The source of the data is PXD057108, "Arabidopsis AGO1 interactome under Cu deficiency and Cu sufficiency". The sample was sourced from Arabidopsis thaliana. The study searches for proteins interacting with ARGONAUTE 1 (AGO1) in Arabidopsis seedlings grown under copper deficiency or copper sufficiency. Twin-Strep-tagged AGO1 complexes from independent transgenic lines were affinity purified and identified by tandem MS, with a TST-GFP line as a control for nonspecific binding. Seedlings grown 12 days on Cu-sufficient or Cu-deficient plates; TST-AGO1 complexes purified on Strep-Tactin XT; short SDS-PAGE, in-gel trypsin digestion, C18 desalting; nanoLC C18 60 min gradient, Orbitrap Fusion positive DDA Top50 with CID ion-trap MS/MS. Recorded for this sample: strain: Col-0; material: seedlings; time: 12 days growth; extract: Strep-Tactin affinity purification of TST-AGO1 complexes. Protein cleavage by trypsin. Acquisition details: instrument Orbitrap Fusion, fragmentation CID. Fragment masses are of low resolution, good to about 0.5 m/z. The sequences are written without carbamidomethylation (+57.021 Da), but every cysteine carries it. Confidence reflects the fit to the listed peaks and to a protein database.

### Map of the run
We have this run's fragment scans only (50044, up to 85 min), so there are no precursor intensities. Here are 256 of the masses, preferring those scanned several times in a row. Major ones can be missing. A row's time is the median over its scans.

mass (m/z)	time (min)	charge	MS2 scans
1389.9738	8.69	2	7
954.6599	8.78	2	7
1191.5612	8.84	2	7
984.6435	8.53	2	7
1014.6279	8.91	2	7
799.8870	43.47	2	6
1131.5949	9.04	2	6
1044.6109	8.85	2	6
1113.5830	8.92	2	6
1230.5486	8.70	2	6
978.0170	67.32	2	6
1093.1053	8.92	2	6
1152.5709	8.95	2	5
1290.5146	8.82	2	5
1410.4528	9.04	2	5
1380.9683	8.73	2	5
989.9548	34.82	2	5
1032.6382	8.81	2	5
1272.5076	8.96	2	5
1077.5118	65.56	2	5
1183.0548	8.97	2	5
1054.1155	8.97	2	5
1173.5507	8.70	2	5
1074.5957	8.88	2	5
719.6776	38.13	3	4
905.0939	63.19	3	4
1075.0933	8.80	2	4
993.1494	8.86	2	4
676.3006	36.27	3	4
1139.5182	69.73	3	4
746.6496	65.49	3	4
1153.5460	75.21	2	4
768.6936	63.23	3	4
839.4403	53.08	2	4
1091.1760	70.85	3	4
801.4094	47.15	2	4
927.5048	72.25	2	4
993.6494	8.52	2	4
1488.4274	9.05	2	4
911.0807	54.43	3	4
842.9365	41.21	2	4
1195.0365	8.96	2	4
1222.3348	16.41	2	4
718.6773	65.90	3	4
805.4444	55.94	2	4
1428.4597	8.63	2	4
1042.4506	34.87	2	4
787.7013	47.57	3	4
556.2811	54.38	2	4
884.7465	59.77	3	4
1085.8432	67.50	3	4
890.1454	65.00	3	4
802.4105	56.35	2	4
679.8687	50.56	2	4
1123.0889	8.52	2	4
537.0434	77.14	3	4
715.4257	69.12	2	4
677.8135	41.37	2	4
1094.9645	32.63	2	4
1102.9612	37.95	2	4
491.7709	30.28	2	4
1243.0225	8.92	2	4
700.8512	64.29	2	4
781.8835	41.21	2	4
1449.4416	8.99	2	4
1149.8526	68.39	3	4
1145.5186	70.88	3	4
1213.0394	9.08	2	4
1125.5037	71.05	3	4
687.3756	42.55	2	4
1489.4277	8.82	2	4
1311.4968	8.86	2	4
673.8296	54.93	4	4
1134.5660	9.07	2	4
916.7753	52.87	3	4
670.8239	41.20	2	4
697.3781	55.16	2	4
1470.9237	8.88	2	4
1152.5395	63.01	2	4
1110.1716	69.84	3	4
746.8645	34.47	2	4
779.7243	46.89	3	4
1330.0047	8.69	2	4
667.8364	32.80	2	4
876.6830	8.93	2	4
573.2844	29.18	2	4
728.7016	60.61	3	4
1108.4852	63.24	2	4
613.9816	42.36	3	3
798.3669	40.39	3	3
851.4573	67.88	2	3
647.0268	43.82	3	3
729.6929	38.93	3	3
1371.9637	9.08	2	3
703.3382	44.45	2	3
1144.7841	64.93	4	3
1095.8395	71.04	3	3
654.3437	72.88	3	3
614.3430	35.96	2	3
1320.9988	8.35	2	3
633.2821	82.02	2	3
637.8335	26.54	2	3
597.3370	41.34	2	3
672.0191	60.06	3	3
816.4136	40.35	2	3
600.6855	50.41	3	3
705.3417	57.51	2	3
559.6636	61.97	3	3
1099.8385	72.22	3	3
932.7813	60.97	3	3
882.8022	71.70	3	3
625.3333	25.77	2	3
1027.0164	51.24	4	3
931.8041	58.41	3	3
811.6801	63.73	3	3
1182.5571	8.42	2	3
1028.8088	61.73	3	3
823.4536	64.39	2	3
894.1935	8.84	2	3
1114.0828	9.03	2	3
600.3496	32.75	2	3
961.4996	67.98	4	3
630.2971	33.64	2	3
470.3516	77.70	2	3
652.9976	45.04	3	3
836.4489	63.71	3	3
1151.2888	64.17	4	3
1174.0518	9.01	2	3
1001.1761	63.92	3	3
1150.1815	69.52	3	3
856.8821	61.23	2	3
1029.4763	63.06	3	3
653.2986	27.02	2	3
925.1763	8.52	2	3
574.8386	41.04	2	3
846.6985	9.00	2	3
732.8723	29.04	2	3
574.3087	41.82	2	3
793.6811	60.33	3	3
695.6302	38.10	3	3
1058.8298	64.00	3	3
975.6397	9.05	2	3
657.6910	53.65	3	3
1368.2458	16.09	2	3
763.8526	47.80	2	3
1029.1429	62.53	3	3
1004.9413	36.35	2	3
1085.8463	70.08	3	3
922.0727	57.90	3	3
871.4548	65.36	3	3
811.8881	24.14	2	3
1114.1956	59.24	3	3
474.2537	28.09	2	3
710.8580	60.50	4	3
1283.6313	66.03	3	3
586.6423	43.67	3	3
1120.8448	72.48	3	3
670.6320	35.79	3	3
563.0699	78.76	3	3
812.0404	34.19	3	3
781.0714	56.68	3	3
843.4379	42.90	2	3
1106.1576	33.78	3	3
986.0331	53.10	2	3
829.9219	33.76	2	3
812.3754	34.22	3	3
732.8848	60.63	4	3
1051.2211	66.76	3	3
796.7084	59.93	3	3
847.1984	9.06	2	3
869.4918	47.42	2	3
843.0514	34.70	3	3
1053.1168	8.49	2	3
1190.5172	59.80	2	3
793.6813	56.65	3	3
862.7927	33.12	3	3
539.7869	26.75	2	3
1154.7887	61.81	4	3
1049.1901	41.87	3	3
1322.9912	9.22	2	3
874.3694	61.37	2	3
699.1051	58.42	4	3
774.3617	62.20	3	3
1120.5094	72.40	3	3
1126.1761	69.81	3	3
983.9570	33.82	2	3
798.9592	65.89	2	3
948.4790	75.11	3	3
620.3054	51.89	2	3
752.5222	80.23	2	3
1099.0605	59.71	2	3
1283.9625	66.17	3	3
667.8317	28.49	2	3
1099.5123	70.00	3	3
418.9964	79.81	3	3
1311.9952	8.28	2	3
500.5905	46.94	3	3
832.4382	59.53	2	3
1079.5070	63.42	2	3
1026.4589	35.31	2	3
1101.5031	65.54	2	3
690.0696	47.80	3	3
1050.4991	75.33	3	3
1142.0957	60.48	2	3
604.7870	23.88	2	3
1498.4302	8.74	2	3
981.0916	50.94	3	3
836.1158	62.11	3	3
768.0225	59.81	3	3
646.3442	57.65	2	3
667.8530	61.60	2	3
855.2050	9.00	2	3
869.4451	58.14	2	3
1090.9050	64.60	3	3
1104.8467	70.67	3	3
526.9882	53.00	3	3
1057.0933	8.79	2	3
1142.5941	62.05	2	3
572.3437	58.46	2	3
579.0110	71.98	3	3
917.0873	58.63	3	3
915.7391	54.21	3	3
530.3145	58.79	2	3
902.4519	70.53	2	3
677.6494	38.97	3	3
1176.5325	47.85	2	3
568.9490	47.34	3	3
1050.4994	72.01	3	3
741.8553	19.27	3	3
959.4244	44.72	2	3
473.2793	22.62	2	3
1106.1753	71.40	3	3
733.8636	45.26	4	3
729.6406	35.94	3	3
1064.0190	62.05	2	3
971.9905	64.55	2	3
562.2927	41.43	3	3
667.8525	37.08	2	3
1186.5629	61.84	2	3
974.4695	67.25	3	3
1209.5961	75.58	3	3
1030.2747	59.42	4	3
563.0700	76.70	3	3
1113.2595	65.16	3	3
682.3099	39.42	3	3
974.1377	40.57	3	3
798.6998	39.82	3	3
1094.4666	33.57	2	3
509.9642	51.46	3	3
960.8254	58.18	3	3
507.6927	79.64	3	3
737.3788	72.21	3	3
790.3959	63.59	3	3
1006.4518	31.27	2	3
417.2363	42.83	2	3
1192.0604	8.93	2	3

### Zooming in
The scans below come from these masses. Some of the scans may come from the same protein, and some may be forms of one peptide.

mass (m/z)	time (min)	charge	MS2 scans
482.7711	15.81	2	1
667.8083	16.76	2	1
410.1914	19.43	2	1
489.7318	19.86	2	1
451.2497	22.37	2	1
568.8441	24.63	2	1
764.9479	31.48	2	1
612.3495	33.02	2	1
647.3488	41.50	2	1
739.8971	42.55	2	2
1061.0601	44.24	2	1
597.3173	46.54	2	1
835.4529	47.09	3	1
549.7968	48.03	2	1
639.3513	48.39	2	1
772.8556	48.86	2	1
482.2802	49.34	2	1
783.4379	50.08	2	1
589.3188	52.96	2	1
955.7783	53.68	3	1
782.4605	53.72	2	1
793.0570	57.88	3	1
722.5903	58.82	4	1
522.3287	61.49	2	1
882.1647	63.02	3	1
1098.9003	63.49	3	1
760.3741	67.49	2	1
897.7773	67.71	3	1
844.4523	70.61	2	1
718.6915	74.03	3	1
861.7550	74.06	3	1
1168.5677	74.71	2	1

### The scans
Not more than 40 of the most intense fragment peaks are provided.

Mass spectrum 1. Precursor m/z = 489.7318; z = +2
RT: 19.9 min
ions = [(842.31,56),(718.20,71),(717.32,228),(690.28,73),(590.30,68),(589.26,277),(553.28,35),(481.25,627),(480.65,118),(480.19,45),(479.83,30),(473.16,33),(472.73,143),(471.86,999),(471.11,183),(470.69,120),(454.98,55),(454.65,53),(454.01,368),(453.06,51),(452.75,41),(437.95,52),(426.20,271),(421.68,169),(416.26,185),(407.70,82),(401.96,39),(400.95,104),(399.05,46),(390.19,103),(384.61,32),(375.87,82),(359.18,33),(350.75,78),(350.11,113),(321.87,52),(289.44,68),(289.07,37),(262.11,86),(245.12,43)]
Peak labels:
ion	m/z
y2	289.07
y3	426.20
y4	589.26
y5	717.32
y5++	359.18
y6++	416.26
b2	262.11
b3	390.19
b4	553.28
b5	690.28
b2-NH3	245.12
p-H2O++	480.65
y4 13C	590.30
y5 13C	718.20
Call: FNQYHNR
Chance of being right: 99%
From: a variant or close relative of Eukaryotic translation initiation factor 3 subunit D (TIF3D1, P56820)

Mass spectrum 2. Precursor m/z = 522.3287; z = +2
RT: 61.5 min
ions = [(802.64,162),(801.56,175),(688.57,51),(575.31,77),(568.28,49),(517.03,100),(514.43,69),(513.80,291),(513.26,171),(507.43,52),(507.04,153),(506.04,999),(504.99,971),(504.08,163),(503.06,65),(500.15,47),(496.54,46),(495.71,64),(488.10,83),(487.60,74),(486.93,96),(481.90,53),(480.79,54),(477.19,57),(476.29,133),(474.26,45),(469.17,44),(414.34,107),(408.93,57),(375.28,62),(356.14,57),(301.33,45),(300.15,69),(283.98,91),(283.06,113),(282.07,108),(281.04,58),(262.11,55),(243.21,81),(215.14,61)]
Peak labels:
ion	m/z
y2	262.11
y3	375.28
y4	474.26
y5	575.31
y6	688.57
y7	801.56
b2	243.21
b3	356.14
b4	469.17
a2	215.14
p-H2O++	513.26
Call: LEILTVLSR
Chance of being right: 99%
From: Peroxisomal ATPase PEX1 (PEX1, Q9FNP1)

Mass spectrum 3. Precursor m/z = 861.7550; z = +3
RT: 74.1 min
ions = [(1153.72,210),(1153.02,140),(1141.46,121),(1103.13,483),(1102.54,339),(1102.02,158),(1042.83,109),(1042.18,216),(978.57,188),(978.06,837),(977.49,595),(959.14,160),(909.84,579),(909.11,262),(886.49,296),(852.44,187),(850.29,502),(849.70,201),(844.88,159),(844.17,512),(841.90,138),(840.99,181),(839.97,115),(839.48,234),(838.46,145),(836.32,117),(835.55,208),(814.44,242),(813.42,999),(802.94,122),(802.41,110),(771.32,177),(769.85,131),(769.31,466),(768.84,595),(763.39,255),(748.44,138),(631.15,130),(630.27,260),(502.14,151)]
Peak labels:
ion	m/z
y7	813.42
y13++	771.32
y16++	977.49
b5	502.14
b6	630.27
b19++	1102.02
b8-H2O	838.46
b6 13C	631.15
y7 13C	814.44
Call: SSVDIQPEWNMLEQIPFSTFSK
Chance of being right: 55%
From: Eukaryotic translation initiation factor 3 subunit D (TIF3D1, P56820), if the peptide is right

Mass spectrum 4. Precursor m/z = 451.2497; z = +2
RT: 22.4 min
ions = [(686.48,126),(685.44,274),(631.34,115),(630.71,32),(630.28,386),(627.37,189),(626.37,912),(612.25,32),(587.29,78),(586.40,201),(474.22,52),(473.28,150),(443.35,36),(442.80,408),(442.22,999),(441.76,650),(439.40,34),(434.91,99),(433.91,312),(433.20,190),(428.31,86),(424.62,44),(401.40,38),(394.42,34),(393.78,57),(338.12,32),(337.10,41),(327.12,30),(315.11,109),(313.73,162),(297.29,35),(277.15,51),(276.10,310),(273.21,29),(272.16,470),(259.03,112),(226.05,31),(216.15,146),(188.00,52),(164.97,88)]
Peak labels:
ion	m/z
y2	272.16
y5	626.37
y5++	313.73
b2	276.10
b5	630.28
b2-NH3	259.03
b5-H2O	612.25
a4	473.28
p-H2O++	442.22
y5 13C	627.37
Call: FQPKEPR
Chance of being right: 80%
From: 1-aminocyclopropane-1-carboxylate oxidase 2 (ACO2, Q41931), if the peptide is right

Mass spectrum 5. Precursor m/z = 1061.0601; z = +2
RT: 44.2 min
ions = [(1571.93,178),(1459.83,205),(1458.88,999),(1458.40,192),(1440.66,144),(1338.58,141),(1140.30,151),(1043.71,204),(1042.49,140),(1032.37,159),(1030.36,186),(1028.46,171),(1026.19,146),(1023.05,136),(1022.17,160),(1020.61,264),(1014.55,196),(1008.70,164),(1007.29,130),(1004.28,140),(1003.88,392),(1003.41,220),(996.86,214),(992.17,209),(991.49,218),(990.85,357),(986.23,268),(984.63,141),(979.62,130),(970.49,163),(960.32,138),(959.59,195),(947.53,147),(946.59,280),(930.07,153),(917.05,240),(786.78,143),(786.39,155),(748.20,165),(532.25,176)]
Peak labels:
ion	m/z
y9	946.59
y14	1458.88
y15	1571.93
y15++	786.78
y18++	930.07
y9 13C	947.53
y14 13C	1459.83
Call: YVTSVLPTEGQSLKGDEVAK
Chance of being right: 90%
From: Protein TIC110, chloroplastic (TIC110, Q8LPR9)

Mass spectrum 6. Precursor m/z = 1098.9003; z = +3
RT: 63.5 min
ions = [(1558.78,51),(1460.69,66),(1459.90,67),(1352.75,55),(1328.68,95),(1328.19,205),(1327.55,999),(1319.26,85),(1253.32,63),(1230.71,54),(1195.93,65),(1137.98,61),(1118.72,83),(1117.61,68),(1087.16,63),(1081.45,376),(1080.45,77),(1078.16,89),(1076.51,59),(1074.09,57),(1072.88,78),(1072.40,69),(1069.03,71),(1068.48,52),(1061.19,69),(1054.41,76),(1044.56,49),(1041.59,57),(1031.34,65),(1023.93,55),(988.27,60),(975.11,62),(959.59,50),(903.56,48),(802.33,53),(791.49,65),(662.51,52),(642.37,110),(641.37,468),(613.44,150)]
Peak labels: nothing assigned
Call: unknown

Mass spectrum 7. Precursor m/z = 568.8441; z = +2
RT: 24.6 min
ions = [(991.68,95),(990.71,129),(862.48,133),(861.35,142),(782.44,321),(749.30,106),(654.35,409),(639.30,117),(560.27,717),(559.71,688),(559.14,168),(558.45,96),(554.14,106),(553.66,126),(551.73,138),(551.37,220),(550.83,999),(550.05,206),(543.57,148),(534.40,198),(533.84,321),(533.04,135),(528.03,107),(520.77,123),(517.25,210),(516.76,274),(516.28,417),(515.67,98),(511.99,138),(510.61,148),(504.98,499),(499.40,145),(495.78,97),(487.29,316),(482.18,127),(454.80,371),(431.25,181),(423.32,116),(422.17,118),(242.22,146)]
Peak labels:
ion	m/z
y5	654.35
y6	782.44
y8++	504.98
b3	242.22
b7	749.30
b9	990.71
b9++ or y8-H2O++	495.78
p-H2O++	560.27
b9 13C	991.68
Call: GAILKHEIQK
Chance of being right: 99%
From: Peroxisomal ATPase PEX1 (PEX1, Q9FNP1)

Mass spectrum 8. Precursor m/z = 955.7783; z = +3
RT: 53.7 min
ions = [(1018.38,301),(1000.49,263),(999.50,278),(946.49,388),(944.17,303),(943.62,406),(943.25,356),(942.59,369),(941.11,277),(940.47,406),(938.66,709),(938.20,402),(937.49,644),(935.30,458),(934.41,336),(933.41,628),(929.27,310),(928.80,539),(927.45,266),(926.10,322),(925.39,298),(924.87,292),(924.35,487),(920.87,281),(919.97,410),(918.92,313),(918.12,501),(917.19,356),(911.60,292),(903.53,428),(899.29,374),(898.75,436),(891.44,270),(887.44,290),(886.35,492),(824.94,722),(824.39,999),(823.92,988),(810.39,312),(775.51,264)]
Peak labels: nothing assigned
Call: not identified

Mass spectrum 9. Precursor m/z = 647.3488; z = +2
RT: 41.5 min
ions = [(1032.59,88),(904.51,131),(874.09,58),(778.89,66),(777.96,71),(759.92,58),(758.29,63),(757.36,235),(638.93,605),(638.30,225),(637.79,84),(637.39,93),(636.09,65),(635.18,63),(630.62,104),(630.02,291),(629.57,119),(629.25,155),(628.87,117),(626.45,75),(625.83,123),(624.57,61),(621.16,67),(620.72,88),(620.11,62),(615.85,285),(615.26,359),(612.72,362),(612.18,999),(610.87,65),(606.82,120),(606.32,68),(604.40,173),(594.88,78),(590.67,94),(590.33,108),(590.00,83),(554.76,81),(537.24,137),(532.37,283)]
Peak labels:
ion	m/z
y7	757.36
y8	904.51
y9	1032.59
y10++	590.33
b4	537.24
a5	606.32
p-H2O++	638.30
y7 13C	758.29
Call: NM[+15.9949]KFPVVDLSK
Chance of being right: 90%
From: 1-aminocyclopropane-1-carboxylate oxidase 2 (ACO2, Q41931)

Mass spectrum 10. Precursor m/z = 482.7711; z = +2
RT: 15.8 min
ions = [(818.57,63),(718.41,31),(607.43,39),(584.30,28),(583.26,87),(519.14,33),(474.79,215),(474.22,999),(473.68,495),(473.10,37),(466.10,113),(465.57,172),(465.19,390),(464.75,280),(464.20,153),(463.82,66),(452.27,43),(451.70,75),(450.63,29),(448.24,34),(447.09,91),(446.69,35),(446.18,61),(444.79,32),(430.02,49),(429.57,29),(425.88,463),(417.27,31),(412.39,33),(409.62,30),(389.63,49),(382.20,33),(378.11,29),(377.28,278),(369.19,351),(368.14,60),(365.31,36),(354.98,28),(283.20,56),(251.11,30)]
Peak labels:
ion	m/z
y4	446.18
y5	583.26
y7++	377.28
y8++	425.88
b4	382.20
b8	818.57
b3-H2O	251.11
b4-NH3	365.31
p-H2O++	474.22
y5 13C	584.30
Call: NPGIHGNKK
Chance of being right: 99%
From: Protein TIC110, chloroplastic (TIC110, Q8LPR9)

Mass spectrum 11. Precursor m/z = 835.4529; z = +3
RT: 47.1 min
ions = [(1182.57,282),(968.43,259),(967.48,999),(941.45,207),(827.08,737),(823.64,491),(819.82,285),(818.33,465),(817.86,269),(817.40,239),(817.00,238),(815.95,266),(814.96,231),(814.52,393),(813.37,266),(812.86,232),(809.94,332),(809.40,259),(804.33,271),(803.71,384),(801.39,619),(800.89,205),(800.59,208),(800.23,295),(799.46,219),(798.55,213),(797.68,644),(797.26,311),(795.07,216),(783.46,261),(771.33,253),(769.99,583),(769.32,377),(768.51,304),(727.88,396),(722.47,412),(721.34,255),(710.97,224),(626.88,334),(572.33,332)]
Peak labels:
ion	m/z
y5	572.33
y7	797.26
y9	967.48
b8	941.45
b10	1182.57
b13++	769.32
b12-H2O++	710.97
y9 13C	968.43
Call: ARVEQLDELQKQVGLPQPQAEK
Chance of being right: 90%
From: Protein TIC110, chloroplastic (TIC110, Q8LPR9)

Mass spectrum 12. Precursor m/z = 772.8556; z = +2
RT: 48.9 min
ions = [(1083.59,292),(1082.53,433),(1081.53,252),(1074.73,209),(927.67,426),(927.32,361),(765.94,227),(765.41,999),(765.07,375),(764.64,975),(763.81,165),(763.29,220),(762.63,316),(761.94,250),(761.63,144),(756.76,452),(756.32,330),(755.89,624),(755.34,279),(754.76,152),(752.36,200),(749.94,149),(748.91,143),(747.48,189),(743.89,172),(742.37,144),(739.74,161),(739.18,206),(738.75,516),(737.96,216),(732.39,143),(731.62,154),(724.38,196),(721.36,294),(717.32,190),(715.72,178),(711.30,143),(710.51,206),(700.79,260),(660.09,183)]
Peak labels:
ion	m/z
y9	1081.53
b6	724.38
y6-NH3	747.48
b7-H2O	763.29
Call: ADNYPYGIDYPTR
Chance of being right: 90%
From: GDSL esterase/lipase LTL1 (LTL1, Q9M8Y5)

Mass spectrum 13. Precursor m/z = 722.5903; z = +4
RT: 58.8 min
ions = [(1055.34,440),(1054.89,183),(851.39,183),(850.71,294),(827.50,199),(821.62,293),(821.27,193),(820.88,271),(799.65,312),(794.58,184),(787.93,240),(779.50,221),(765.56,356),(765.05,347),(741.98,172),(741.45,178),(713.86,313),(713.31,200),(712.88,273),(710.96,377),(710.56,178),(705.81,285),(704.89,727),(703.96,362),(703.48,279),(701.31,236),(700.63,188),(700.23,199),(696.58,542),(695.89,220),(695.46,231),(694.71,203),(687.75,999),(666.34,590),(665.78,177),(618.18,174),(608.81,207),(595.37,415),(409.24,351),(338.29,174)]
Peak labels:
ion	m/z
y2	338.29
y3	409.24
y5	595.37
y6	666.34
y7	779.50
y13++	704.89
b19++	1055.34
b19+++	703.96
b21+++	765.05
y13-H2O++	695.89
Call: DGKKETFDEANPFANEGEEIASVAYR
Chance of being right: 90%
From: Eukaryotic translation initiation factor 3 subunit D (TIF3D1, P56820)

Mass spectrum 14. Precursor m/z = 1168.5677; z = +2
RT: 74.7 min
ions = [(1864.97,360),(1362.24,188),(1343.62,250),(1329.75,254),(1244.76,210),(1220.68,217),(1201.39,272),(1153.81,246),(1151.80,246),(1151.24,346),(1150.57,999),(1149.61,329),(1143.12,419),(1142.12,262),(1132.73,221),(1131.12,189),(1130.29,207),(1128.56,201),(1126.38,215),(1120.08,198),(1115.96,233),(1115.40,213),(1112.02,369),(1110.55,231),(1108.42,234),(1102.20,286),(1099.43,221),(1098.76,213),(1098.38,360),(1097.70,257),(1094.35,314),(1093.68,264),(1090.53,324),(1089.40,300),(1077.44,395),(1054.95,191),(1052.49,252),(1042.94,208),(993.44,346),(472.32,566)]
Peak labels:
ion	m/z
y4	472.32
y8	993.44
y10	1149.61
y11	1220.68
b12	1244.76
b13	1343.62
b17	1864.97
Call: [+42.0106]-METEAVVNTVAGVDCFVSLPR
Chance of being right: 90%
From: Peroxisomal ATPase PEX1 (PEX1, Q9FNP1)

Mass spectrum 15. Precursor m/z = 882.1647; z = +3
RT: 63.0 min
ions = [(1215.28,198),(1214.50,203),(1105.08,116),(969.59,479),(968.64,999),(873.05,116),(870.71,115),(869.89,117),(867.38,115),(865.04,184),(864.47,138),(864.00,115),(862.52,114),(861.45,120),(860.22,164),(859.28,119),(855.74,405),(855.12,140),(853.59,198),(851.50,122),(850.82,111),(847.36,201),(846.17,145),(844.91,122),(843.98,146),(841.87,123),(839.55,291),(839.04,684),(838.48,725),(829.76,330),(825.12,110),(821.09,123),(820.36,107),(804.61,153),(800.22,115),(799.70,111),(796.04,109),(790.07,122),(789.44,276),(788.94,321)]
Peak labels: nothing assigned
Call: none found

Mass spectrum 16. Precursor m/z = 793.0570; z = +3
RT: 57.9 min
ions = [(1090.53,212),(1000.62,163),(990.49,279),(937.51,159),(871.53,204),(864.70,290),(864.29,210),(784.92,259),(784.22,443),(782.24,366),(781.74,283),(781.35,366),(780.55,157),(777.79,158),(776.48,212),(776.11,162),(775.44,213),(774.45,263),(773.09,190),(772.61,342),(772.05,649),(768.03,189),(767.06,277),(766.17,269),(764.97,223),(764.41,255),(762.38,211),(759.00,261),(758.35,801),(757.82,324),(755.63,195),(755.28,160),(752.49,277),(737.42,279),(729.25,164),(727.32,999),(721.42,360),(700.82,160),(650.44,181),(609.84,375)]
Peak labels:
ion	m/z
y5	650.44
y6	737.42
y8	937.51
y11++	609.84
b14++	764.41
b16++	864.70
Call: GCNVNEDKEIPALSLSPCVFK
Chance of being right: 90%
From: Peroxisomal ATPase PEX1 (PEX1, Q9FNP1)

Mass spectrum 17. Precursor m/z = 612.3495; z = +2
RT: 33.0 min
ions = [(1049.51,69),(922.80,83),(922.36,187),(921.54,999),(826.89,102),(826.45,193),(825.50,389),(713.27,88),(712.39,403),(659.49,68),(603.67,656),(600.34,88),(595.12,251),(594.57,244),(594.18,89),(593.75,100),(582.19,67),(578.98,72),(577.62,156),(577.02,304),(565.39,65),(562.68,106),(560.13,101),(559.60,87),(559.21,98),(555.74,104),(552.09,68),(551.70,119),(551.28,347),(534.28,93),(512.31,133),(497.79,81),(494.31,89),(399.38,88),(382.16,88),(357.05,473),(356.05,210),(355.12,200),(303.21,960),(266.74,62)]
Peak labels:
ion	m/z
y2	303.21
y4	565.39
y5	712.39
y5++	357.05
y6	825.50
y8++	534.28
b4	399.38
b5	512.31
b6	659.49
b8	921.54
b4-NH3	382.16
b5-H2O	494.31
p-H2O++	603.67
y5 13C	713.27
y6 13C	826.45
b8 13C	922.36
Call: VGNKLFFDKR
Chance of being right: 99%
From: Eukaryotic translation initiation factor 3 subunit D (TIF3D1, P56820)

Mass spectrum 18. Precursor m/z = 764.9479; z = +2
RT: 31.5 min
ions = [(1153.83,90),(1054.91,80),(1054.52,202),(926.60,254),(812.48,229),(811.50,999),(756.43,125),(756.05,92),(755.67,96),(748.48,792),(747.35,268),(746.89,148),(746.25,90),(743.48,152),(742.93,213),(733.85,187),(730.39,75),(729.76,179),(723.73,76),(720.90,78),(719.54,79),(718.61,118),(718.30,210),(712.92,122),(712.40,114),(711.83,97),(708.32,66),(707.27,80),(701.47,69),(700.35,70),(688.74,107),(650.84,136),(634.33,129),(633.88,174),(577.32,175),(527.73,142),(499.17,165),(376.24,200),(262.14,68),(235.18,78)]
Peak labels:
ion	m/z
y4	499.17
y7	811.50
y8	926.60
y9	1054.52
y9++	527.73
y10	1153.83
y10++	577.32
y11++	633.88
b3	376.24
b6	718.30
b6-H2O	700.35
a2	235.18
p-H2O++	756.05
y7 13C	812.48
Call: YVLVKDPSKPQVR
Chance of being right: 99%
From: Eukaryotic translation initiation factor 3 subunit D (TIF3D1, P56820)

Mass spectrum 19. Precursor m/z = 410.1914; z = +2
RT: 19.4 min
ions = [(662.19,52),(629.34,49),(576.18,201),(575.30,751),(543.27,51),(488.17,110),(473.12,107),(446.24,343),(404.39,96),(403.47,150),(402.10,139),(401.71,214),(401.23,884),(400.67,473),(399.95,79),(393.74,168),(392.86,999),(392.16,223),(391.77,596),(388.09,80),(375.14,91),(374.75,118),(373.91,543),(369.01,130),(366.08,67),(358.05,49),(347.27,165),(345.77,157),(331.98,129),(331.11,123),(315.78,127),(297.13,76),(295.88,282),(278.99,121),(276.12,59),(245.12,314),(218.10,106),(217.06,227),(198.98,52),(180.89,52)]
Peak labels:
ion	m/z
y2	218.10
y3	347.27
y4	446.24
y5	575.30
b2	245.12
b4	473.12
a2	217.06
p-H2O++	401.23
y5 13C	576.18
Call: DEEVEAK
Chance of being right: 90%
From: Eukaryotic translation initiation factor 3 subunit D (TIF3D1, P56820)

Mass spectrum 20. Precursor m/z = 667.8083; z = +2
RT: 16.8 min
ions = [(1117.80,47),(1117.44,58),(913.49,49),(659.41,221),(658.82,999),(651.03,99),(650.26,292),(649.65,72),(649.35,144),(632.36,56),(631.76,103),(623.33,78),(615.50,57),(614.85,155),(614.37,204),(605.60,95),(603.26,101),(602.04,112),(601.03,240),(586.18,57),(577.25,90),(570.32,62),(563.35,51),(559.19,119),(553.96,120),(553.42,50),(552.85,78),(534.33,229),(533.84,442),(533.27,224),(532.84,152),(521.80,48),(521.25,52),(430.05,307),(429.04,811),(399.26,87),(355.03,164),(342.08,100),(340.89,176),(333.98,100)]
Peak labels:
ion	m/z
y10++	552.85
b10	1117.44
b11++	623.33
b8-H2O	913.49
p-H2O++	658.82
Call: ETEEKKADDAQA
Chance of being right: 90%
From: Eukaryotic translation initiation factor 3 subunit D (TIF3D1, P56820)

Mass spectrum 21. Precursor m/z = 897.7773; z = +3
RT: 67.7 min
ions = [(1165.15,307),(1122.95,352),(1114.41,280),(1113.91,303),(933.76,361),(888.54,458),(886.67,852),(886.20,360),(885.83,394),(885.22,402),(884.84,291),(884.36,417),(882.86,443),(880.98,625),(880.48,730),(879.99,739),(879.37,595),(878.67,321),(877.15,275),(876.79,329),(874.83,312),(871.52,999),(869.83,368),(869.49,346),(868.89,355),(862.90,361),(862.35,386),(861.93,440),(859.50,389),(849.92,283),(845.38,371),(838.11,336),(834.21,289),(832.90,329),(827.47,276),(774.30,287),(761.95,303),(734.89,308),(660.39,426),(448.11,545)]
Peak labels:
ion	m/z
y4	448.11
y6	660.39
y15++	832.90
y16++	876.79
y17++	933.76
b13++	734.89
b20++	1122.95
b20-NH3++	1114.41
Call: RAFFVFGDSLVDNGNNDYLVTTAR
Chance of being right: 75%
From: GDSL esterase/lipase LTL1 (LTL1, Q9M8Y5), if the peptide is right

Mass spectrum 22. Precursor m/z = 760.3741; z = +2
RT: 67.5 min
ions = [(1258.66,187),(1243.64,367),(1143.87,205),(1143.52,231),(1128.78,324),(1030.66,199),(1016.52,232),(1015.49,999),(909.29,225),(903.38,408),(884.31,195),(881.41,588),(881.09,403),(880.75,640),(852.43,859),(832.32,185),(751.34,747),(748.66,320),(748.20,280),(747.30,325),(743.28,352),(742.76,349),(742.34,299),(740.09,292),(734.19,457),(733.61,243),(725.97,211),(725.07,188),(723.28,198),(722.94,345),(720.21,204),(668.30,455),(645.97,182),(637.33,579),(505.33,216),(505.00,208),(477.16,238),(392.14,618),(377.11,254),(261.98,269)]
Peak labels:
ion	m/z
y3	377.11
y5	637.33
y7	852.43
y8	1015.49
y10	1243.64
b3	392.14
b4	505.33
b5	668.30
b9	1143.52
b10	1258.66
p-H2O++	751.34
y8 13C	1016.52
Call: LYDIYSQFLDSR
Chance of being right: 99%
From: Peroxisomal ATPase PEX1 (PEX1, Q9FNP1)

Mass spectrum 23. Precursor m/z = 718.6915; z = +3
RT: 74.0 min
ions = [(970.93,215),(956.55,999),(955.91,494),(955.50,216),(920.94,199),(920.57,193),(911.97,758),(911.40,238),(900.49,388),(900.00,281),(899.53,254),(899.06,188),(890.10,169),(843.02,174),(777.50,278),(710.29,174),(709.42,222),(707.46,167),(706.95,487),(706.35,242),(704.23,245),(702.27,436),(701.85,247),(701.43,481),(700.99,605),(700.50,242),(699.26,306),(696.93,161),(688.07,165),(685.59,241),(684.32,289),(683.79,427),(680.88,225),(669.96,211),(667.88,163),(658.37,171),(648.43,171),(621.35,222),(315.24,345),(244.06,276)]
Peak labels:
ion	m/z
y2	244.06
y3	315.24
y7	777.50
y11++	658.37
y15++	900.00
y17++	970.93
b17++	920.57
b18++	955.91
Call: AAAAAPCILFFDEFDSIAPK
Chance of being right: 90%
From: Peroxisomal ATPase PEX1 (PEX1, Q9FNP1)

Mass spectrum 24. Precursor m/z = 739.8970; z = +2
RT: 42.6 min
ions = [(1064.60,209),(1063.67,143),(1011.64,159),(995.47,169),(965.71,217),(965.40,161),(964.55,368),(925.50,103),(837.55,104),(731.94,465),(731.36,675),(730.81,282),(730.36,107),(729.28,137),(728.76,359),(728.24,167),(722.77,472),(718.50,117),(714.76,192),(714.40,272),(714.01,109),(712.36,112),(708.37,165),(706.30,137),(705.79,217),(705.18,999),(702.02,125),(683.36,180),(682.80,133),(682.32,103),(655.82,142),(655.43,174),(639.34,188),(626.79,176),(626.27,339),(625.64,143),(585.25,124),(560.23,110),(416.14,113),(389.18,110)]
Peak labels:
ion	m/z
y3	389.18
y5	585.25
y6	714.40
y8	964.55
y9	1063.67
b4	416.14
p-H2O++	730.81
y8 13C	965.40
Call: SDNVVHIEPVLEK
Chance of being right: 99%
From: Peroxisomal ATPase PEX1 (PEX1, Q9FNP1)

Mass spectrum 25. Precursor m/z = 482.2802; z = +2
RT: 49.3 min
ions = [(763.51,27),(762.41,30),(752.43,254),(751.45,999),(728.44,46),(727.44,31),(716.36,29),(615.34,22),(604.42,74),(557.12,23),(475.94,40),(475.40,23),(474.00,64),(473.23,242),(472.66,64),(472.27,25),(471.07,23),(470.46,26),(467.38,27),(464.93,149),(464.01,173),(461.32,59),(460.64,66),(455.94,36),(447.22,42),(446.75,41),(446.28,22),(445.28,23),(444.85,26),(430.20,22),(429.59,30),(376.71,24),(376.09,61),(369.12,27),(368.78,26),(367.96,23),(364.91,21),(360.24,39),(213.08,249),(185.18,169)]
Peak labels:
ion	m/z
y6	604.42
y7	751.45
b2	213.08
b3	360.24
b4	447.22
b7-H2O	728.44
a2	185.18
p-H2O++	473.23
y7 13C	752.43
Call: LVFSDLAAK
Chance of being right: 90%
From: Peroxisomal ATPase PEX1 (PEX1, Q9FNP1)

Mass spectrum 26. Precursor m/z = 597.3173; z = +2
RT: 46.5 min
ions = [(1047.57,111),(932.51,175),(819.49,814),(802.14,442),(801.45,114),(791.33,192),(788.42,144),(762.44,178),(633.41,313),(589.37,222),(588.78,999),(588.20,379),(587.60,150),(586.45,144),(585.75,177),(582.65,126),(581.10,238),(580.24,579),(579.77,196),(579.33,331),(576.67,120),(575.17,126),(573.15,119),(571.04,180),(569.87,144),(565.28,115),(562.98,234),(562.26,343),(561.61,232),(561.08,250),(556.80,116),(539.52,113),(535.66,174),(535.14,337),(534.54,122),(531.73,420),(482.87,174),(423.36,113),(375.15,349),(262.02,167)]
Peak labels:
ion	m/z
y3	423.36
y5	633.41
y6	762.44
y7	819.49
y8	932.51
b2	262.02
b3	375.15
b5	561.08
b9	1047.57
y7-H2O	801.45
p-H2O++	588.78
Call: M[+15.9949]NLGEPIYLK
Chance of being right: 99%
From: Peroxisomal ATPase PEX1 (PEX1, Q9FNP1)

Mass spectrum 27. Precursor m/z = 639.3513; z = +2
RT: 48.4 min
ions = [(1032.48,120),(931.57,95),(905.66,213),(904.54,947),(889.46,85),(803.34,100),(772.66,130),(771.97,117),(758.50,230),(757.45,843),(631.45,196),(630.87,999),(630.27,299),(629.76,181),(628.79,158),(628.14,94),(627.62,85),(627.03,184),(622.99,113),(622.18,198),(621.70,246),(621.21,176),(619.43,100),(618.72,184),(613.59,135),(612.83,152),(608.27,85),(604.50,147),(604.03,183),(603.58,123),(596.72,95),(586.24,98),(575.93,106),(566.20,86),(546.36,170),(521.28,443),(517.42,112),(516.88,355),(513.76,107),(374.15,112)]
Compared with scan 9, the neutral mass is about 15.99 Da lighter. Shared peaks include scan 9's y7, y8 and y9. Shifted by that mass: that scan's b4 to 521.28.
Peak labels:
ion	m/z
y7	757.45
y8	904.54
y9	1032.48
y9++	516.88
b3	374.15
b4	521.28
b8	931.57
p-H2O++	630.27
y7 13C	758.50
y8 13C	905.66
Call: NMKFPVVDLSK
Chance of being right: 99%
From: 1-aminocyclopropane-1-carboxylate oxidase 2 (ACO2, Q41931)

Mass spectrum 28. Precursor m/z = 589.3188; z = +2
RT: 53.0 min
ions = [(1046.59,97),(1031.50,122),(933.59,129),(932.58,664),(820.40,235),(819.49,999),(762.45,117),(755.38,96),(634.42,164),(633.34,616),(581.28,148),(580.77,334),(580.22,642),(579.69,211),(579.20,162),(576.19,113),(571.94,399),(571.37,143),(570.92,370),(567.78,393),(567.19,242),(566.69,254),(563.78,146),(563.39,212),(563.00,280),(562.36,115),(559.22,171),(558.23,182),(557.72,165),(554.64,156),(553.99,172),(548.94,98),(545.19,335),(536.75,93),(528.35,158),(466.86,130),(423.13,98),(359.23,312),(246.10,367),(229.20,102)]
Against scan 26, the neutral mass is about 16.00 Da lighter. Recurring here: that scan's y3, y5, y6, y7 and y8. Shifted by that mass: scan 26's b2 to 246.10, b3 to 359.23, b5 to 545.19, b9 to 1031.50.
Peak labels:
ion	m/z
y3	423.13
y5	633.34
y6	762.45
y7	819.49
y8	932.58
y8++	466.86
y9	1046.59
b2	246.10
b3	359.23
b5	545.19
b7	755.38
b9	1031.50
b2-NH3	229.20
p-H2O++	580.22
y5 13C	634.42
y7 13C	820.40
y8 13C	933.59
Call: MNLGEPIYLK
Chance of being right: 99%
From: Peroxisomal ATPase PEX1 (PEX1, Q9FNP1)

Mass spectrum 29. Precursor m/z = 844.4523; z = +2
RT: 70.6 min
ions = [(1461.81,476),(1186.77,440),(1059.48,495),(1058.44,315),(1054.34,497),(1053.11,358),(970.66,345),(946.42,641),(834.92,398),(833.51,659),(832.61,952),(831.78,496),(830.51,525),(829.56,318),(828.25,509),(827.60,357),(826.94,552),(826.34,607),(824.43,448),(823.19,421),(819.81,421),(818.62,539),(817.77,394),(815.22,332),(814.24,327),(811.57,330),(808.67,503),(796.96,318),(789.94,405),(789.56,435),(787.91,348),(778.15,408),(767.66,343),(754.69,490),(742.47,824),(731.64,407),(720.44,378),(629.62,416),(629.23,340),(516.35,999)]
Peak labels:
ion	m/z
y5	516.35
y6	629.62
y7	742.47
y9	970.66
y11	1186.77
y13	1461.81
y13++	731.64
y14++	787.91
b8	946.42
b9	1059.48
Call: LLDCSEDILLNLAAK
Chance of being right: 99%
From: Peroxisomal ATPase PEX1 (PEX1, Q9FNP1)

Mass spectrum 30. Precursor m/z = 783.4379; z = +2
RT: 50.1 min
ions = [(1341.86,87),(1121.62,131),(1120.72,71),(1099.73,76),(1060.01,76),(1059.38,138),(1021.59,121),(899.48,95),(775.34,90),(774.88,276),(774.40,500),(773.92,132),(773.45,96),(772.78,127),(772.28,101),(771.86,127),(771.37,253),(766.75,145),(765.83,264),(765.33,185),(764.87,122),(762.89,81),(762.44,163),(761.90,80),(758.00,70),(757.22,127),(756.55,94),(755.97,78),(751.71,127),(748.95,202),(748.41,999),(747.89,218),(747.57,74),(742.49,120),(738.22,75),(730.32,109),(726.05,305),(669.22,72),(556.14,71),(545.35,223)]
Peak labels:
ion	m/z
y5	545.35
y7	771.37
y8	899.48
y10	1099.73
y12	1341.86
b9	1021.59
p-H2O++	774.40
Call: HSLESLQLISVSPR
Chance of being right: 90%
From: Peroxisomal ATPase PEX1 (PEX1, Q9FNP1)

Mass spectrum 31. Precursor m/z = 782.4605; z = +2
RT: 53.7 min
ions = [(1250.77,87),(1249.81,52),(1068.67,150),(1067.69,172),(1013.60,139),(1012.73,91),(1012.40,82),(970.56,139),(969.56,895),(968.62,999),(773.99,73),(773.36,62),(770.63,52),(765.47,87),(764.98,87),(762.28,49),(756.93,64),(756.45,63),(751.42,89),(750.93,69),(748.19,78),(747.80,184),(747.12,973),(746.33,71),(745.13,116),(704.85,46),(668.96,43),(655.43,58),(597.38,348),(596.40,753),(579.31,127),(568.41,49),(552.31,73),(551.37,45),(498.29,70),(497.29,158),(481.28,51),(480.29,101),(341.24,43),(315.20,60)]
Peak labels:
ion	m/z
y3	315.20
y10	968.62
y11	1067.69
b5	497.29
b6	596.40
b13	1249.81
y15-H2O++	745.13
b5-NH3	480.29
b6-NH3	579.31
a6	568.41
b5 13C	498.29
b6 13C	597.38
Call: GVVQLVPGTEVAVAPK
Chance of being right: 90%
From: Peroxisomal ATPase PEX1 (PEX1, Q9FNP1)

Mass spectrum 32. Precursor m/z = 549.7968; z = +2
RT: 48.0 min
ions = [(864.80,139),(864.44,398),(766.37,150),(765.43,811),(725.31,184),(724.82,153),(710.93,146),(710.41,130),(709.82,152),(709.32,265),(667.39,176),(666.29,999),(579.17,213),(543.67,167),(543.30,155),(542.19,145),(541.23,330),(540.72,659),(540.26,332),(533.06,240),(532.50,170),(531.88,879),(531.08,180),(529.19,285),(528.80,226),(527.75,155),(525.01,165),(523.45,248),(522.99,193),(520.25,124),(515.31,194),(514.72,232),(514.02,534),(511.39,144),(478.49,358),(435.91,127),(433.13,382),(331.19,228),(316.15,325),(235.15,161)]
Peak labels:
ion	m/z
y3	331.19
y4	478.49
y5	579.17
y6	666.29
y7	765.43
y8	864.44
b2	235.15
b4	433.13
b5	520.25
b3-H2O	316.15
p-H2O++	540.72
y6 13C	667.39
y7 13C	766.37
Call: FSVVSTFPSK
Chance of being right: 99%
From: Peroxisomal ATPase PEX1 (PEX1, Q9FNP1)

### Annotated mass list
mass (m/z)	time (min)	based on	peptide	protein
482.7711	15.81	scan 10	NPGIHGNKK	TIC110
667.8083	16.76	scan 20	ETEEKKADDAQA	TIF3D1
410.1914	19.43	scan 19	DEEVEAK	TIF3D1
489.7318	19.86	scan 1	FNQYHNR	a variant or close relative of TIF3D1
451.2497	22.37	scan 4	FQPKEPR (uncertain)	ACO2, if the peptide is right
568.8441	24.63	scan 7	GAILKHEIQK	PEX1
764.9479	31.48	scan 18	YVLVKDPSKPQVR	TIF3D1
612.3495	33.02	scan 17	VGNKLFFDKR	TIF3D1
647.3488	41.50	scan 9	NM[+15.9949]KFPVVDLSK	ACO2
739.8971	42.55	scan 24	SDNVVHIEPVLEK	PEX1
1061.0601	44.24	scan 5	YVTSVLPTEGQSLKGDEVAK	TIC110
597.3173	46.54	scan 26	M[+15.9949]NLGEPIYLK	PEX1
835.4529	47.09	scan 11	ARVEQLDELQKQVGLPQPQAEK	TIC110
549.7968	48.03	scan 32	FSVVSTFPSK	PEX1
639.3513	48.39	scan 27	NMKFPVVDLSK	ACO2
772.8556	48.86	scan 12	ADNYPYGIDYPTR	LTL1
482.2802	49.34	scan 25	LVFSDLAAK	PEX1
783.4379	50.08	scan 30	HSLESLQLISVSPR	PEX1
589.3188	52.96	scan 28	MNLGEPIYLK	PEX1
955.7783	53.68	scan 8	unassigned	-
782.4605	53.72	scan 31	GVVQLVPGTEVAVAPK	PEX1
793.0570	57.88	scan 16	GCNVNEDKEIPALSLSPCVFK	PEX1
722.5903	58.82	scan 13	DGKKETFDEANPFANEGEEIASVAYR	TIF3D1
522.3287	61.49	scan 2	LEILTVLSR	PEX1
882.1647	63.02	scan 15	unassigned	-
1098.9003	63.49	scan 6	unassigned	-
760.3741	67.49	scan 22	LYDIYSQFLDSR	PEX1
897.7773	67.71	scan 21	RAFFVFGDSLVDNGNNDYLVTTAR (uncertain)	LTL1, if the peptide is right
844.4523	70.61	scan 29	LLDCSEDILLNLAAK	PEX1
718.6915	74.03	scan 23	AAAAAPCILFFDEFDSIAPK	PEX1
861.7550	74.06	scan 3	SSVDIQPEWNMLEQIPFSTFSK (uncertain)	TIF3D1, if the peptide is right
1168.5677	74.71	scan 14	[+42.0106]-METEAVVNTVAGVDCFVSLPR	PEX1

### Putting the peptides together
- Scans 1, 13, 17, 18, 19 and 20: 6 peptides of Eukaryotic translation initiation factor 3 subunit D (TIF3D1, P56820) or of its close relatives. Scan 3 may belong here too.
- Scans 2, 7, 14, 16, 22, 23, 24, 25, 26, 28, 29, 30, 31 and 32: 13 peptides of Peroxisomal ATPase PEX1 (PEX1, Q9FNP1). These scans cover residues 14-34, 158-183, 244-257, 299-307, 332-352, 519-541, 750-759, 761-775, 933-952, 1018-1026 and 1105-1116 of its 1130 residues.
- Scans 5, 10 and 11: 3 peptides of Protein TIC110, chloroplastic (TIC110, Q8LPR9). These scans cover residues 67-75, 196-215 and 796-817 of its 1016 residues.